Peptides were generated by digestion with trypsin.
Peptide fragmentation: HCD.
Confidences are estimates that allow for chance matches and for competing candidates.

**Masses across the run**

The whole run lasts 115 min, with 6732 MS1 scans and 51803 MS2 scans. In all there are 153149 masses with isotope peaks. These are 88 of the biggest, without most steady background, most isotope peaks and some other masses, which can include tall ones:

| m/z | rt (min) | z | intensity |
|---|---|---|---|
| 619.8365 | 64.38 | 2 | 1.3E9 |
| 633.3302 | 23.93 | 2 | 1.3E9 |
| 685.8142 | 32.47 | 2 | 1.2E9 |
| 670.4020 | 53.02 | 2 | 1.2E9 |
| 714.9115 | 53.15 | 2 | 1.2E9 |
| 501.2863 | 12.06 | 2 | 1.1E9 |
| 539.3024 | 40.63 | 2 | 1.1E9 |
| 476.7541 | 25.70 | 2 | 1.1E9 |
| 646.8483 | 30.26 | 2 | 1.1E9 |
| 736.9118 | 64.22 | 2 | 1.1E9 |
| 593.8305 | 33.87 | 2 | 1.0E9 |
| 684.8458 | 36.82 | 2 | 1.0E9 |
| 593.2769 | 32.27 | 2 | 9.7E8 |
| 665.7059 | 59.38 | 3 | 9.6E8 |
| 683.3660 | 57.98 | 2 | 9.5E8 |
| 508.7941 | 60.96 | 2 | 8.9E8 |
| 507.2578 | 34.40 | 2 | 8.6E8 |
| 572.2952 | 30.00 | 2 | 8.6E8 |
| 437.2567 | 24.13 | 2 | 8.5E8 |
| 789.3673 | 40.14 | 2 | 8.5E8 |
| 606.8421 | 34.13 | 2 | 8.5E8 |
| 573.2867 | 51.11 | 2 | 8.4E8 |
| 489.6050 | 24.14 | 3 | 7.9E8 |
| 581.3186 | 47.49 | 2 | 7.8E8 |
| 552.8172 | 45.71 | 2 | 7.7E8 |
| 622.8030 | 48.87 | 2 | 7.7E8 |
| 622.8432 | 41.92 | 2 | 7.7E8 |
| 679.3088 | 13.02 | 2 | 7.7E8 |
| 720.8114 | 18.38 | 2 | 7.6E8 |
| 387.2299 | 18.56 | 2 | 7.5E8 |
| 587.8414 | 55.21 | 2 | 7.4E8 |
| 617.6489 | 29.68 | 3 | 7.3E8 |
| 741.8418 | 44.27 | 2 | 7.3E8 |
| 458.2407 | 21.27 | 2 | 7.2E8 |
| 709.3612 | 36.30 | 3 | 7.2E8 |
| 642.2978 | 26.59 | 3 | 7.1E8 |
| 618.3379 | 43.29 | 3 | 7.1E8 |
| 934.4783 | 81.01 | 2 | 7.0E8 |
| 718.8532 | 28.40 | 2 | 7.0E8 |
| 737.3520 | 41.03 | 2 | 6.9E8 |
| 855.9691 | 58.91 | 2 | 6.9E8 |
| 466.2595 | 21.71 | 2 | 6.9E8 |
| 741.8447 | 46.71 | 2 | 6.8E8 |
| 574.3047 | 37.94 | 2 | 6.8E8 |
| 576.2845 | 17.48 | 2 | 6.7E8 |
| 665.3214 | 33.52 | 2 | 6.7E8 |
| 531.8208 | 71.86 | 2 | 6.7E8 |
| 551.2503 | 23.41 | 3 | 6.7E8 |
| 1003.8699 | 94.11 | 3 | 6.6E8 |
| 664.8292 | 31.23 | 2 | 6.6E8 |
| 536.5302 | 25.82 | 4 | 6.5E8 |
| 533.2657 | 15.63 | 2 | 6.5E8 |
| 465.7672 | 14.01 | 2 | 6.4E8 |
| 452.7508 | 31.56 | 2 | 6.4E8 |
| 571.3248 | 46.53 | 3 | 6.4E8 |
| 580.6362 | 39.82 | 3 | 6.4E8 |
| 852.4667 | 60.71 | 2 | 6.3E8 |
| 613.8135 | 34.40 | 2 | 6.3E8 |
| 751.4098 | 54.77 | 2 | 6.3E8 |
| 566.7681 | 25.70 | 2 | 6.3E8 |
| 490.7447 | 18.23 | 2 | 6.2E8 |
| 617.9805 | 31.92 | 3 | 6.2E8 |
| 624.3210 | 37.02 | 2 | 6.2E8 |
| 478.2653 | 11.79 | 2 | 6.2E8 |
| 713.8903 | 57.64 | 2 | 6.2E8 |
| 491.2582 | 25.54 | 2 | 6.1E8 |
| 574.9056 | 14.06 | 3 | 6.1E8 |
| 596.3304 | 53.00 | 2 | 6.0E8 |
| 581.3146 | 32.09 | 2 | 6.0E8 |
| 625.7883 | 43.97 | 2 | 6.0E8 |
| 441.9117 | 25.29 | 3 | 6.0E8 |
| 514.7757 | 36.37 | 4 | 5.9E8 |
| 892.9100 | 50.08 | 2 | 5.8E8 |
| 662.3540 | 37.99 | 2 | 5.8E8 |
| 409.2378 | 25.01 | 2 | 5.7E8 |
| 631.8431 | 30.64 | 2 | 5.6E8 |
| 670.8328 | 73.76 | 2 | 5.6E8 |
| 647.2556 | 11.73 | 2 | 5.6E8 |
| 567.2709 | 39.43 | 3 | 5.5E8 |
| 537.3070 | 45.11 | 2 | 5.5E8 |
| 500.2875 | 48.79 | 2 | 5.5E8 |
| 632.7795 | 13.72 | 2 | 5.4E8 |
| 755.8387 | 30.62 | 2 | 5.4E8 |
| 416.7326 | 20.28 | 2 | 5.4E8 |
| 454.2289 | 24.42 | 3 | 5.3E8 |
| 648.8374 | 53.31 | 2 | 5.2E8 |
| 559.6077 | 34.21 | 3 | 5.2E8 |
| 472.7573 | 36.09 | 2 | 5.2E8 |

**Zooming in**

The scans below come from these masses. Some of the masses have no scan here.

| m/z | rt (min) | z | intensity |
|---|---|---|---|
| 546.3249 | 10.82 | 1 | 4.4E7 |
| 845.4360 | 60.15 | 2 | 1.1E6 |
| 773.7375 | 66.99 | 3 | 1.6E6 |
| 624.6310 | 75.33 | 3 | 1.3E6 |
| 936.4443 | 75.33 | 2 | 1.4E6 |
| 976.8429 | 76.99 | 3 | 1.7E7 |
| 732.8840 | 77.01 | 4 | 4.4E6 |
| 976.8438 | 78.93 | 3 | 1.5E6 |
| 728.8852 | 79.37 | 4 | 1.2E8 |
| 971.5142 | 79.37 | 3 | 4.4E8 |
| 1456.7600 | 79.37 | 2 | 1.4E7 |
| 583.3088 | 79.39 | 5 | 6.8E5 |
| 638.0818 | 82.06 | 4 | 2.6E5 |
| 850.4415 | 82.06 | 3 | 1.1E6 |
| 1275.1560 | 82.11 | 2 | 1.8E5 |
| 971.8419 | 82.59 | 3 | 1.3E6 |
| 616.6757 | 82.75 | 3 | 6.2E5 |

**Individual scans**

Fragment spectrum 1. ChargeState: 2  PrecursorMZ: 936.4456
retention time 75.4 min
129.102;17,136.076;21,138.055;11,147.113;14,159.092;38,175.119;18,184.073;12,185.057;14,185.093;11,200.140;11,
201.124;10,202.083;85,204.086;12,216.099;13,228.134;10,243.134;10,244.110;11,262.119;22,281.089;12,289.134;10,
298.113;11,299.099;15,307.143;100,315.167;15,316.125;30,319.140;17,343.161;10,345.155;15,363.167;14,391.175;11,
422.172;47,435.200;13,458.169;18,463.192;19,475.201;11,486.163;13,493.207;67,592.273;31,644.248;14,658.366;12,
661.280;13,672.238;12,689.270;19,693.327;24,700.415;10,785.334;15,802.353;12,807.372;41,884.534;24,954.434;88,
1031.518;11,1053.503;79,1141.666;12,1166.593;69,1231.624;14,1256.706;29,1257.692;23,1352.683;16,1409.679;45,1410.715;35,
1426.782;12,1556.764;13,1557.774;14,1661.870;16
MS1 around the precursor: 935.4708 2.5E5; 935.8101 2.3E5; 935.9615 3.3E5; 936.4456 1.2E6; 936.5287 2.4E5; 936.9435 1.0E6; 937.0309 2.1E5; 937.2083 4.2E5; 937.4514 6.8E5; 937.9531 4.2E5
What each peak is: 147.113 is y1 +K, 307.143 is y2 +C[Carbamidomethyl], 422.172 is y3 +D, 493.207 is y4 +A, 592.273 is y5 +V, 693.327 is y6 +T, 807.372 is y7 +N, 954.434 is y8 +F, 1053.503 is y9 +V, 1166.593 is y10 +L, 1352.683 is y11 +W, 1409.679 is y12 +G, 1556.764 is y13 +F, 202.083 is b2 +NS, 316.125 is b3 +N, 463.192 is b4 +F, 129.102 is y1-H2O, 289.134 is y2-H2O, 475.201 is y4-H2O, 184.073 is b2-H2O, 185.057 is b2-NH3, 298.113 is b3-H2O, 299.099 is b3-NH3, 689.270 is b6-NH3, 802.353 is b7-NH3, 435.200 is a4, 201.124 is int TV, 216.099 is int NT, 244.110 is int GW, 262.119 is int NF, 315.167 is int NTV, 319.140 is int NFG, 345.155 is int FNT-H2O, 363.167 is int FNT, 391.175 is int FGW, 159.092 is imm(W), 1557.774 is y13 isotope
Interpretation: NSNFGWLVFNTVADC[Carbamidomethyl]K
Confidence in the match: very strong, 99%

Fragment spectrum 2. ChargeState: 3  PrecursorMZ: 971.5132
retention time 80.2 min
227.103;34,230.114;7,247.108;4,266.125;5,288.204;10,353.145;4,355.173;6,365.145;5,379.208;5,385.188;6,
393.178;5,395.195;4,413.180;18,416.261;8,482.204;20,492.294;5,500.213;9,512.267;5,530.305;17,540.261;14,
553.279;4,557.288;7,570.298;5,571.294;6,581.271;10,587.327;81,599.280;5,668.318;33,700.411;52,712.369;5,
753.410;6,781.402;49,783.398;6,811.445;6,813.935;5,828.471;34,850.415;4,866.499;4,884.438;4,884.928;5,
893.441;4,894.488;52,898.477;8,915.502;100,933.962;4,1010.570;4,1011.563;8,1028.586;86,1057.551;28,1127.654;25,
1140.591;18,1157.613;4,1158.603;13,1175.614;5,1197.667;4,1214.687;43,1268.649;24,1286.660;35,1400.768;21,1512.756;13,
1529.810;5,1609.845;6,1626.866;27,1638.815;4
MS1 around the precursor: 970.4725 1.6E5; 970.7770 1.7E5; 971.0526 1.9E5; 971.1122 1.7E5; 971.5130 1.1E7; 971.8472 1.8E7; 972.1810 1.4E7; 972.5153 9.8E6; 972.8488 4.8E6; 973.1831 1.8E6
What each peak is: 288.204 is y2 +LR, 416.261 is y3 +Q, 530.305 is y4 +N, 587.327 is y5 +G, 700.411 is y6 +I, 828.471 is y7 +Q, 915.502 is y8 +S, 1028.586 is y9 +L, 1127.654 is y10 +V, 1214.687 is y11 +S, 1400.768 is y12 +W, 1529.810 is y13 +E, 1626.866 is y14 +P, 813.935 is y14^2+, 540.261 is b5, 668.318 is b6 +Q, 781.402 is b7 +I, 894.488 is b8 +I, 1057.551 is b9 +Y, 1158.603 is b10 +T, 1286.660 is b11 +Q, 1512.756 is b13 +PE, 893.441 is b15^2+ +WS, 570.298 is y5-NH3, 811.445 is y7-NH3, 898.477 is y8-NH3, 1010.570 is y9-H2O, 1011.563 is y9-NH3, 1197.667 is y11-NH3, 1609.845 is y14-NH3, 385.188 is b4-H2O, 1140.591 is b10-H2O, 571.294 is b10-NH3^2+, 1268.649 is b11-H2O, 884.438 is b15-H2O^2+, 884.928 is b15-NH3^2+, 933.962 is b16-H2O^2+, 512.267 is a5, 753.410 is a7, 866.499 is a8, 227.103 is int PE, 230.114 is int TQ, 266.125 is int HQ, 379.208 is int LHQ, 393.178 is int YTQ, 413.180 is int PEW, 492.294 is int LHQI, 500.213 is int PEWS, 599.280 is int PEWSV, 712.369 is int PEWSVL
Interpretation: MSALHQIIYTQPEWSVLSQIGNQLR
Confidence in the match: very strong, 99%

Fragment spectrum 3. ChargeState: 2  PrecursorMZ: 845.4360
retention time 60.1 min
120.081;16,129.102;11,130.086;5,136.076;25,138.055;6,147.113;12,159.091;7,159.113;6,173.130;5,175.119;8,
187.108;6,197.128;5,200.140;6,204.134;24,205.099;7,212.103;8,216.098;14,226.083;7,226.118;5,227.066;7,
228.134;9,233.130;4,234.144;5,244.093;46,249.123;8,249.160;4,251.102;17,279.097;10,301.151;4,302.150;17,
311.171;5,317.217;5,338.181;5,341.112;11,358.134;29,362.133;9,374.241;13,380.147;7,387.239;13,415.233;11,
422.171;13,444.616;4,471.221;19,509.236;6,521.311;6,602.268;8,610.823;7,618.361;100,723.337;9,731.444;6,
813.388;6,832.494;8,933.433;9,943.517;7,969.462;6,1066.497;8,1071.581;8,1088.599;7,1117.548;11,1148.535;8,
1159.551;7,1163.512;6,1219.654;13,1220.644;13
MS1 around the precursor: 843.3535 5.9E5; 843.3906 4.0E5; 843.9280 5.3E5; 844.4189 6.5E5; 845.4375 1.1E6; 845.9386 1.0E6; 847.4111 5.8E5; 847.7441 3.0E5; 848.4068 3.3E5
What each peak is: 147.113 is y1 +K, 204.134 is y2 +G, 317.217 is y3 +I, 374.241 is y4 +G, 521.311 is y5 +F, 618.361 is y6 +P, 731.444 is y7 +I, 832.494 is y8 +T, 1088.599 is y10 +QQ, 1219.654 is y11 +M, 244.093 is b2 +NE, 358.134 is b3 +N, 471.221 is b4 +L, 602.268 is b5 +M, 129.102 is y1-H2O, 130.086 is y1-NH3, 187.108 is y2-NH3, 943.517 is y9-NH3, 1071.581 is y10-NH3, 226.083 is b2-H2O, 227.066 is b2-NH3, 341.112 is b3-NH3, 216.098 is a2, 200.140 is int NL-CO, 205.099 is int FG, 228.134 is int NL, 302.150 is int PFG, 415.233 is int IPFG, 120.081 is imm(F)
Interpretation: NENLMQQTIPFGIGK
Confidence in the match: very strong, 99%

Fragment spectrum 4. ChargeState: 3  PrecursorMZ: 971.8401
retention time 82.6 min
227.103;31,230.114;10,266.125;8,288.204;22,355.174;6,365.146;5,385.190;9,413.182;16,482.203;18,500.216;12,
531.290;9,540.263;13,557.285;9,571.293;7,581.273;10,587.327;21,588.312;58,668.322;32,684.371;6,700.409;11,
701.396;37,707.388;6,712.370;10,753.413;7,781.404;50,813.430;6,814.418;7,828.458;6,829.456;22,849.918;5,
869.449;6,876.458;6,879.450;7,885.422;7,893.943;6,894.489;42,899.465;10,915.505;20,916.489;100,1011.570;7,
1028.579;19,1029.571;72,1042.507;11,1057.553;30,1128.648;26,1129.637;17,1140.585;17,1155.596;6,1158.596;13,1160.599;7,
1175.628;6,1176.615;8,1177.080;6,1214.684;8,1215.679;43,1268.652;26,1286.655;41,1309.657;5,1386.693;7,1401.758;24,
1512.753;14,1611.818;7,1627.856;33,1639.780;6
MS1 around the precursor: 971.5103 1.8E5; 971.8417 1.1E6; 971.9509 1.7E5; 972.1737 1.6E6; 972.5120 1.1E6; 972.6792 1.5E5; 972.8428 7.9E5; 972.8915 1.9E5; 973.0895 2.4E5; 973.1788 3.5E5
Relative to scan 2, this peptide measures about 0.98 Da heavier. Shared peaks include that scan's b6, b7, b8, b9, b10, b11, b13 and y2. Shifted by that mass: that scan's y4 to 531.290, y5 to 588.312, y6 to 701.396, y7 to 829.456, y8 to 916.489.
What each peak is: 288.204 is y2 +LR, 531.290 is y4 +N[Deamidated]Q, 588.312 is y5 +G, 701.396 is y6 +I, 829.456 is y7 +Q, 916.489 is y8 +S, 1029.571 is y9 +L, 1128.648 is y10 +V, 1215.679 is y11 +S, 1401.758 is y12 +W, 1627.856 is y14 +PE, 814.418 is y14^2+, 540.263 is b5, 668.322 is b6 +Q, 781.404 is b7 +I, 894.489 is b8 +I, 1057.553 is b9 +Y, 1158.596 is b10 +T, 1286.655 is b11 +Q, 1512.753 is b13 +PE, 849.918 is b14^2+ +W, 684.371 is y6-NH3, 899.465 is y8-NH3, 1011.570 is y9-H2O, 869.449 is y15-H2O^2+, 385.190 is b4-H2O, 1140.585 is b10-H2O, 1268.652 is b11-H2O, 753.413 is a7, 227.103 is int PE, 230.114 is int TQ, 266.125 is int HQ, 413.182 is int PEW, 500.216 is int PEWS, 712.370 is int PEWSVL
Interpretation: MSALHQIIYTQPEWSVLSQIGN[Deamidated]QLR
Confidence in the match: weak, 50%
Alternative assignments: MSALHQIIYTQPEWSVLSQIGNQ[Deamidated]LR, weak, 45%
These differ only in where the modification sits.

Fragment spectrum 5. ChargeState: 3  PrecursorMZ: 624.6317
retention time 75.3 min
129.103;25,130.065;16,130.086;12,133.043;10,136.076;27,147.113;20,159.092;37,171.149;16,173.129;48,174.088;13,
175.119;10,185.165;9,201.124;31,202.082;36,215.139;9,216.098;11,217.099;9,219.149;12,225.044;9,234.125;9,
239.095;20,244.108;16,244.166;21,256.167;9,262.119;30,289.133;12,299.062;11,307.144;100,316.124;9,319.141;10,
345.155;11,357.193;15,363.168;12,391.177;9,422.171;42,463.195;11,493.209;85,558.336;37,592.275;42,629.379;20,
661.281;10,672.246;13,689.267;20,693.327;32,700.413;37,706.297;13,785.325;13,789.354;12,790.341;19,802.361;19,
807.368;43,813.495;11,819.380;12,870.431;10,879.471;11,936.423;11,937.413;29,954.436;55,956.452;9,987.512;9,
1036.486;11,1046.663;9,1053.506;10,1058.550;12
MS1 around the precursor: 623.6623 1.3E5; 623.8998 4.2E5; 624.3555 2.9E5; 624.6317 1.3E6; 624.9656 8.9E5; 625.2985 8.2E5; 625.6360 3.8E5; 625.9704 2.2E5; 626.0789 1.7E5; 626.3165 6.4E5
Same neutral mass as scan 1, at another charge and at about the same time. The peaks in common include that scan's y2, y3, y4, y5, y6, y7, y8 and y9.
What each peak is: 147.113 is y1 +K, 307.144 is y2 +C[Carbamidomethyl], 422.171 is y3 +D, 493.209 is y4 +A, 592.275 is y5 +V, 693.327 is y6 +T, 807.368 is y7 +N, 954.436 is y8 +F, 1053.506 is y9 +V, 202.082 is b2 +NS, 316.124 is b3 +N, 463.195 is b4 +F, 706.297 is b6 +GW, 819.380 is b7 +L, 129.103 is y1-H2O, 130.086 is y1-NH3, 289.133 is y2-H2O, 789.354 is y7-H2O, 790.341 is y7-NH3, 936.423 is y8-H2O, 937.413 is y8-NH3, 1036.486 is y9-NH3, 689.267 is b6-NH3, 802.361 is b7-NH3, 174.088 is a2, 173.129 is int TV-CO, 201.124 is int TV, 216.098 is int NT, 234.125 is int NF-CO, 244.108 is int GW, 262.119 is int NF, 319.141 is int NFG, 345.155 is int FNT-H2O, 357.193 is int GWL, 363.168 is int FNT, 391.177 is int FGW, 133.043 is imm(C(cam)), 159.092 is imm(W)
Interpretation: NSNFGWLVFNTVADC[Carbamidomethyl]K
Confidence in the match: very strong, 99%

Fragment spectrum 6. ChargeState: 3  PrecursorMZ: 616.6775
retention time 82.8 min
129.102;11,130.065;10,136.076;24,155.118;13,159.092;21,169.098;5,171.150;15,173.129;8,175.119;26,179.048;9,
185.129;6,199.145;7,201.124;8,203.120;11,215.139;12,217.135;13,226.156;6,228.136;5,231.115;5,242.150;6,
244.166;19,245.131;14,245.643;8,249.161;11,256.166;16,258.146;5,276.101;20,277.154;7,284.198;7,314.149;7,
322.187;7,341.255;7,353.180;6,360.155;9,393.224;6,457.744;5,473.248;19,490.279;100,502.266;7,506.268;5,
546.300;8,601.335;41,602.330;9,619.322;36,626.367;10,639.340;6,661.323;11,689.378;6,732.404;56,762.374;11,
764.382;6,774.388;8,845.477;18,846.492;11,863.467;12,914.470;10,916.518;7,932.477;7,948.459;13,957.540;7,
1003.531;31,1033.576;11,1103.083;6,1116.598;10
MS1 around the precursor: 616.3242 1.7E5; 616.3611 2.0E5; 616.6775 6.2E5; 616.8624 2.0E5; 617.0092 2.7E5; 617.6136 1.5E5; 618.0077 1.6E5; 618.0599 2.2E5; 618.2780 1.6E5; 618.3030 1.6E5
What each peak is: 175.119 is y1 +R, 322.187 is y2 +F, 393.224 is y3 +A, 490.279 is y4 +P, 245.643 is y4^2+, 619.322 is y5 +E, 732.404 is y6 +L, 845.477 is y7 +L, 916.518 is y8 +A, 226.156 is b2 +KP, 601.335 is b5 +FDL, 932.477 is b8 +PFS, 1003.531 is b9 +A, 502.266 is b9^2+, 1116.598 is b10 +L, 473.248 is y4-NH3, 914.470 is b8-H2O, 457.744 is b8-H2O^2+, 169.098 is int PA, 185.129 is int AL, 217.135 is int PF-CO, 245.131 is int PF, 360.155 is int PFD
Interpretation: KPFDLPFSALLEPAFR
Confidence in the match: very strong, 99%

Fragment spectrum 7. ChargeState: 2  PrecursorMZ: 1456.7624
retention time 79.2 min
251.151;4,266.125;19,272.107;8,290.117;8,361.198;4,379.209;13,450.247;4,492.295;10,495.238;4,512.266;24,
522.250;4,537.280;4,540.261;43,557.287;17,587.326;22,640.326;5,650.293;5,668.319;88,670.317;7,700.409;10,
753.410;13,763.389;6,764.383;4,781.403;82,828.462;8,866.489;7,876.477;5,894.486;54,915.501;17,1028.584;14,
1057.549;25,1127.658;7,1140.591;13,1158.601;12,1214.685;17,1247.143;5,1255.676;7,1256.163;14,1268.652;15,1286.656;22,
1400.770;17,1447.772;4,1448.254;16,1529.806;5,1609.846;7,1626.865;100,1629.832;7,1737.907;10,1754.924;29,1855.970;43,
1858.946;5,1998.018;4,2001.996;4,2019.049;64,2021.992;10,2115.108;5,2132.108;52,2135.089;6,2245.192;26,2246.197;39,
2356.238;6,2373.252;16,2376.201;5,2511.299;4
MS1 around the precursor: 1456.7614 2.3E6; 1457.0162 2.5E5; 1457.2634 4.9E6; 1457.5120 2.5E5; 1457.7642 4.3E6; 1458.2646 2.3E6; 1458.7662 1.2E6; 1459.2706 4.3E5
The same neutral mass as scan 2, at another charge. Shared peaks include scan 2's y7, y8, y9, y10, y11, y12, y13 and y14.
What each peak is: 587.326 is y5, 700.409 is y6 +I, 828.462 is y7 +Q, 915.501 is y8 +S, 1028.584 is y9 +L, 1127.658 is y10 +V, 1214.685 is y11 +S, 1400.770 is y12 +W, 1529.806 is y13 +E, 1626.865 is y14 +P, 1754.924 is y15 +Q, 1855.970 is y16 +T, 2019.049 is y17 +Y, 2132.108 is y18 +I, 2245.192 is y19 +I, 2373.252 is y20 +Q, 290.117 is b3 +MSA, 540.261 is b5 +LH, 668.319 is b6 +Q, 781.403 is b7 +I, 894.486 is b8 +I, 1057.549 is b9 +Y, 1158.601 is b10 +T, 1286.656 is b11 +Q, 1998.018 is b17, 1609.846 is y14-NH3, 1737.907 is y15-NH3, 2001.996 is y17-NH3, 2115.108 is y18-NH3, 2356.238 is y20-NH3, 1247.143 is y21-NH3^2+, 272.107 is b3-H2O, 522.250 is b5-H2O, 763.389 is b7-H2O, 764.383 is b7-NH3, 876.477 is b8-H2O, 1140.591 is b10-H2O, 1268.652 is b11-H2O, 512.266 is a5, 640.326 is a6, 753.410 is a7, 866.489 is a8, 1448.254 is prec-NH3^2+, 251.151 is int LH, 266.125 is int HQ, 379.209 is int LHQ, 450.247 is int ALHQ, 492.295 is int LHQI, 2246.197 is y19 isotope
Interpretation: MSALHQIIYTQPEWSVLSQIGNQLR
Confidence in the match: very strong, 99%

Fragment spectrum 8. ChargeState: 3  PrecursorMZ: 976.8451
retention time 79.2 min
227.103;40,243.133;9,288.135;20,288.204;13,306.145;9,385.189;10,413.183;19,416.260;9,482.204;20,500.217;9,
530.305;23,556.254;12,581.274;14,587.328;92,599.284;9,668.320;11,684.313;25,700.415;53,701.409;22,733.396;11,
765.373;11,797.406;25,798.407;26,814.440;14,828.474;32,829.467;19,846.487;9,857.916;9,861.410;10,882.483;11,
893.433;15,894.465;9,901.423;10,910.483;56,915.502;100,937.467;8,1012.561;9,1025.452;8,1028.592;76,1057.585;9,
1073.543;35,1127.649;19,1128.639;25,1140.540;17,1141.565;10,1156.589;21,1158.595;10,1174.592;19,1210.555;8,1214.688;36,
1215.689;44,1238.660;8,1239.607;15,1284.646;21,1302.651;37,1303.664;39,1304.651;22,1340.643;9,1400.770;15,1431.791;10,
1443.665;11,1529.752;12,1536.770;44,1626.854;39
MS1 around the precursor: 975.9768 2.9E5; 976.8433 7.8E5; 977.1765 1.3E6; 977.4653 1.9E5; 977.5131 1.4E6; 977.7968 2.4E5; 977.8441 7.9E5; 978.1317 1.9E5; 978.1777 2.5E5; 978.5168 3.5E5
Relative to scan 2, the neutral mass is about 16.00 Da heavier. Shared peaks include that scan's y6, y7, y8, y9, y10, y11, y12 and y14. Shifted by that mass: that scan's b5 to 556.254, b6 to 684.313, b7 to 797.406, b8 to 910.483, b9 to 1073.543.
What each peak is: 288.204 is y2 +LR, 416.260 is y3 +Q, 530.305 is y4 +N, 587.328 is y5 +G, 700.415 is y6 +I, 828.474 is y7 +Q, 915.502 is y8 +S, 1028.592 is y9 +L, 1127.649 is y10 +V, 1214.688 is y11 +S, 1400.770 is y12 +W, 1626.854 is y14 +PE, 556.254 is b5, 684.313 is b6 +Q, 797.406 is b7 +I, 910.483 is b8 +I, 1073.543 is b9 +Y, 1174.592 is b10 +T, 1302.651 is b11 +Q, 857.916 is b14^2+ +PEW, 901.423 is b15^2+ +S, 733.396 is b7-CH4SO, 846.487 is b8-CH4SO, 1156.589 is b10-H2O, 1238.660 is b11-CH4SO, 1284.646 is b11-H2O, 882.483 is a8, 227.103 is int PE, 413.183 is int PEW, 500.217 is int PEWS, 599.284 is int PEWSV, 1215.689 is y11 isotope, 1303.664 is b11 isotope
Interpretation: M[Oxidation]SALHQIIYTQPEWSVLSQIGNQLR
Confidence in the match: very strong, 98%

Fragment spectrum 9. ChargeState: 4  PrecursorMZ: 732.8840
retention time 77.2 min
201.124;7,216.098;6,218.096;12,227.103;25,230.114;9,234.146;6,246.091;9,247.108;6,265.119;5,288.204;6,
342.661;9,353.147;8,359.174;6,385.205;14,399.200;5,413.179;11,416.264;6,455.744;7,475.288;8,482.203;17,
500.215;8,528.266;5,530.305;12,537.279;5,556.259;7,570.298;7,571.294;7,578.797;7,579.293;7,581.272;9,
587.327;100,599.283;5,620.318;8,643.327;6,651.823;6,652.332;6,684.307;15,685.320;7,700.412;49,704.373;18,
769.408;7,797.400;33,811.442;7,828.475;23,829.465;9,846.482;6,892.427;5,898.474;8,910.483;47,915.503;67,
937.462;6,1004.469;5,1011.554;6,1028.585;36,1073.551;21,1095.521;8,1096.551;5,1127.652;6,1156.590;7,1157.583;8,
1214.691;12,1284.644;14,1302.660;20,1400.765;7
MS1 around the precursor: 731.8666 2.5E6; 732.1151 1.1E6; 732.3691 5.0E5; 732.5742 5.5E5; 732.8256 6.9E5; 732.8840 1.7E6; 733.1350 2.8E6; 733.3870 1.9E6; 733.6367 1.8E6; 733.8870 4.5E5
Same neutral mass as scan 8, in a different charge state, but 2 min earlier. The peaks in common include that scan's y5, y6, y7, y8, y9, y10, y11 and y12.
What each peak is: 288.204 is y2 +LR, 416.264 is y3 +Q, 530.305 is y4 +N, 587.327 is y5 +G, 700.412 is y6 +I, 828.475 is y7 +Q, 915.503 is y8 +S, 1028.585 is y9 +L, 1127.652 is y10 +V, 1214.691 is y11 +S, 1400.765 is y12 +W, 556.259 is b5, 684.307 is b6 +Q, 342.661 is b6^2+, 797.400 is b7 +I, 399.200 is b7^2+, 910.483 is b8 +I, 455.744 is b8^2+, 1073.551 is b9 +Y, 537.279 is b9^2+, 1302.660 is b11 +TQ, 651.823 is b11^2+, 570.298 is y5-NH3, 811.442 is y7-NH3, 898.474 is y8-NH3, 1011.554 is y9-NH3, 620.318 is b6-CH4SO, 846.482 is b8-CH4SO, 528.266 is b9-H2O^2+, 1156.590 is b10-H2O, 1157.583 is b10-NH3, 578.797 is b10-H2O^2+, 579.293 is b10-NH3^2+, 1284.644 is b11-H2O, 643.327 is b11-NH3^2+, 892.427 is b15-H2O^2+, 769.408 is a7, 201.124 is int LS, 216.098 is int SQ, 227.103 is int PE, 230.114 is int TQ, 247.108 is int YT-H2O, 265.119 is int YT, 500.215 is int PEWS, 599.283 is int PEWSV
Interpretation: M[Oxidation]SALHQIIYTQPEWSVLSQIGNQLR
Confidence in the match: strong, 95%

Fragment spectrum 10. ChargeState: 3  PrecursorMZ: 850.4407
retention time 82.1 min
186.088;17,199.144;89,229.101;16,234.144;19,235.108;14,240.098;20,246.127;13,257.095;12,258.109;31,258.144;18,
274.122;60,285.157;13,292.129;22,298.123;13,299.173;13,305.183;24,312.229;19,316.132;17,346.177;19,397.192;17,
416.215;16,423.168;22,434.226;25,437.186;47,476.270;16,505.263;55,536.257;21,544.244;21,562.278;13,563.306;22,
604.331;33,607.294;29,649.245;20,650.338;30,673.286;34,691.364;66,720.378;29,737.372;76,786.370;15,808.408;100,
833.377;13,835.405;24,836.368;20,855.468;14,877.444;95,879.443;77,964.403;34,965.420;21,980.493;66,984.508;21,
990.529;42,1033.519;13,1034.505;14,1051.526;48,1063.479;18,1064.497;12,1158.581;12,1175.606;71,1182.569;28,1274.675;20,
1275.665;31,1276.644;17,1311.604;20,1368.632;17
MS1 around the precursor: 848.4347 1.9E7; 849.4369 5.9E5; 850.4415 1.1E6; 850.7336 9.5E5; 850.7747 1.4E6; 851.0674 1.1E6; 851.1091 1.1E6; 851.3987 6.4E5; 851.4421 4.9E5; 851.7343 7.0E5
What each peak is: 234.144 is y2 +SK, 305.183 is y3 +A, 434.226 is y4 +E, 505.263 is y5 +A, 604.331 is y6 +V, 691.364 is y7 +S, 877.444 is y8 +W, 990.529 is y9 +L, 1175.606 is y11 +GQ, 1274.675 is y12 +V, 199.144 is b2 +VV, 312.229 is b3 +L, 855.468 is b8, 984.508 is b9 +E, 416.215 is y4-H2O, 1158.581 is y11-NH3, 258.144 is int SVA, 285.157 is int QVG, 298.123 is int PMS-H2O, 299.173 is int GQL, 316.132 is int PMS, 544.244 is int PMSVE, 673.286 is int PMSVEE
Interpretation: VVLPMSVEEYQVGQLWSVAEASK
Confidence in the match: very strong, 99%
Likely also present: LC[Carbamidomethyl]YVALDFEQEMATAASSSSLEK (3+, m/z 850.73): 274.122 is b2, 437.186 is b3, 476.270 is y4, 536.257 is b4, 563.306 is y5, 607.294 is b5, 650.338 is y6, 720.378 is b6, 737.372 is y7, 808.408 is y8, 835.405 is b7, 879.443 is y9, 980.493 is y10, 1051.526 is y11, 1182.569 is y12, 1311.604 is y13

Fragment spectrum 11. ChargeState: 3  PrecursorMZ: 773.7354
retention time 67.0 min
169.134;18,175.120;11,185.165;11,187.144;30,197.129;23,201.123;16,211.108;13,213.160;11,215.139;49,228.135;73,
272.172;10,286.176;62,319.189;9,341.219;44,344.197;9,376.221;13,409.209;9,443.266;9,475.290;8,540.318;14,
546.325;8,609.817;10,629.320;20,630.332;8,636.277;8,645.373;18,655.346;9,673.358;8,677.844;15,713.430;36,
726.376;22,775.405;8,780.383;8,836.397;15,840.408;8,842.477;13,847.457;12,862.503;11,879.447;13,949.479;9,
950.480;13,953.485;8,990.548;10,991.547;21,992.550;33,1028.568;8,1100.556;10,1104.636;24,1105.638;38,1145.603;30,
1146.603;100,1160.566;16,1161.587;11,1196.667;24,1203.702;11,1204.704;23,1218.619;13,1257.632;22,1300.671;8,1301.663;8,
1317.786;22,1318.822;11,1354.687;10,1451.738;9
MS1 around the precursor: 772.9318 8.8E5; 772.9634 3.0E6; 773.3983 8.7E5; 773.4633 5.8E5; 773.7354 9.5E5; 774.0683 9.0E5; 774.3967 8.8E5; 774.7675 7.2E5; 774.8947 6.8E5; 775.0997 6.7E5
What each peak is: 175.120 is y1 +R, 272.172 is y2 +P, 645.373 is y5 +PYL, 847.457 is y7 +AM, 1160.566 is y10 +PTD, 1257.632 is y11 +P, 629.320 is y11^2+, 1354.687 is y12 +P, 677.844 is y12^2+, 1451.738 is y13 +P, 726.376 is y13^2+, 673.358 is b6, 409.209 is b4-H2O, 655.346 is b6-H2O
Interpretation: ETPVFVPPPPPPTDAMPYLPR picked at isotope +1
Confidence in the match: strong, 90%

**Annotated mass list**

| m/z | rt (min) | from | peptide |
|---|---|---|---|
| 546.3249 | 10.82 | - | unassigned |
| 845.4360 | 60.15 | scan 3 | NENLMQQTIPFGIGK |
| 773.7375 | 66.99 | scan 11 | ETPVFVPPPPPPTDAMPYLPR picked at isotope +1 |
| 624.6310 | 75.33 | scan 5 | NSNFGWLVFNTVADC[Carbamidomethyl]K |
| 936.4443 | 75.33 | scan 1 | NSNFGWLVFNTVADC[Carbamidomethyl]K |
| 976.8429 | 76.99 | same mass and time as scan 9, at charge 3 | M[Oxidation]SALHQIIYTQPEWSVLSQIGNQLR |
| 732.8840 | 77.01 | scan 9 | M[Oxidation]SALHQIIYTQPEWSVLSQIGNQLR |
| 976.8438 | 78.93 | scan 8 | M[Oxidation]SALHQIIYTQPEWSVLSQIGNQLR |
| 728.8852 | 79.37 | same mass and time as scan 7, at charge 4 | MSALHQIIYTQPEWSVLSQIGNQLR |
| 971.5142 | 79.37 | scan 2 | MSALHQIIYTQPEWSVLSQIGNQLR |
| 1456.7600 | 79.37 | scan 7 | MSALHQIIYTQPEWSVLSQIGNQLR |
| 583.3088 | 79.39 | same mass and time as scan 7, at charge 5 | MSALHQIIYTQPEWSVLSQIGNQLR |
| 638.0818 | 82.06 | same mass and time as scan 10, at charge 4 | VVLPMSVEEYQVGQLWSVAEASK |
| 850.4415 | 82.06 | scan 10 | VVLPMSVEEYQVGQLWSVAEASK |
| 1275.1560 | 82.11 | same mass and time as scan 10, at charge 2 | VVLPMSVEEYQVGQLWSVAEASK |
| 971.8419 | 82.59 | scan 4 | MSALHQIIYTQPEWSVLSQIGN[Deamidated]QLR (site uncertain) |
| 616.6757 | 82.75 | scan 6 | KPFDLPFSALLEPAFR |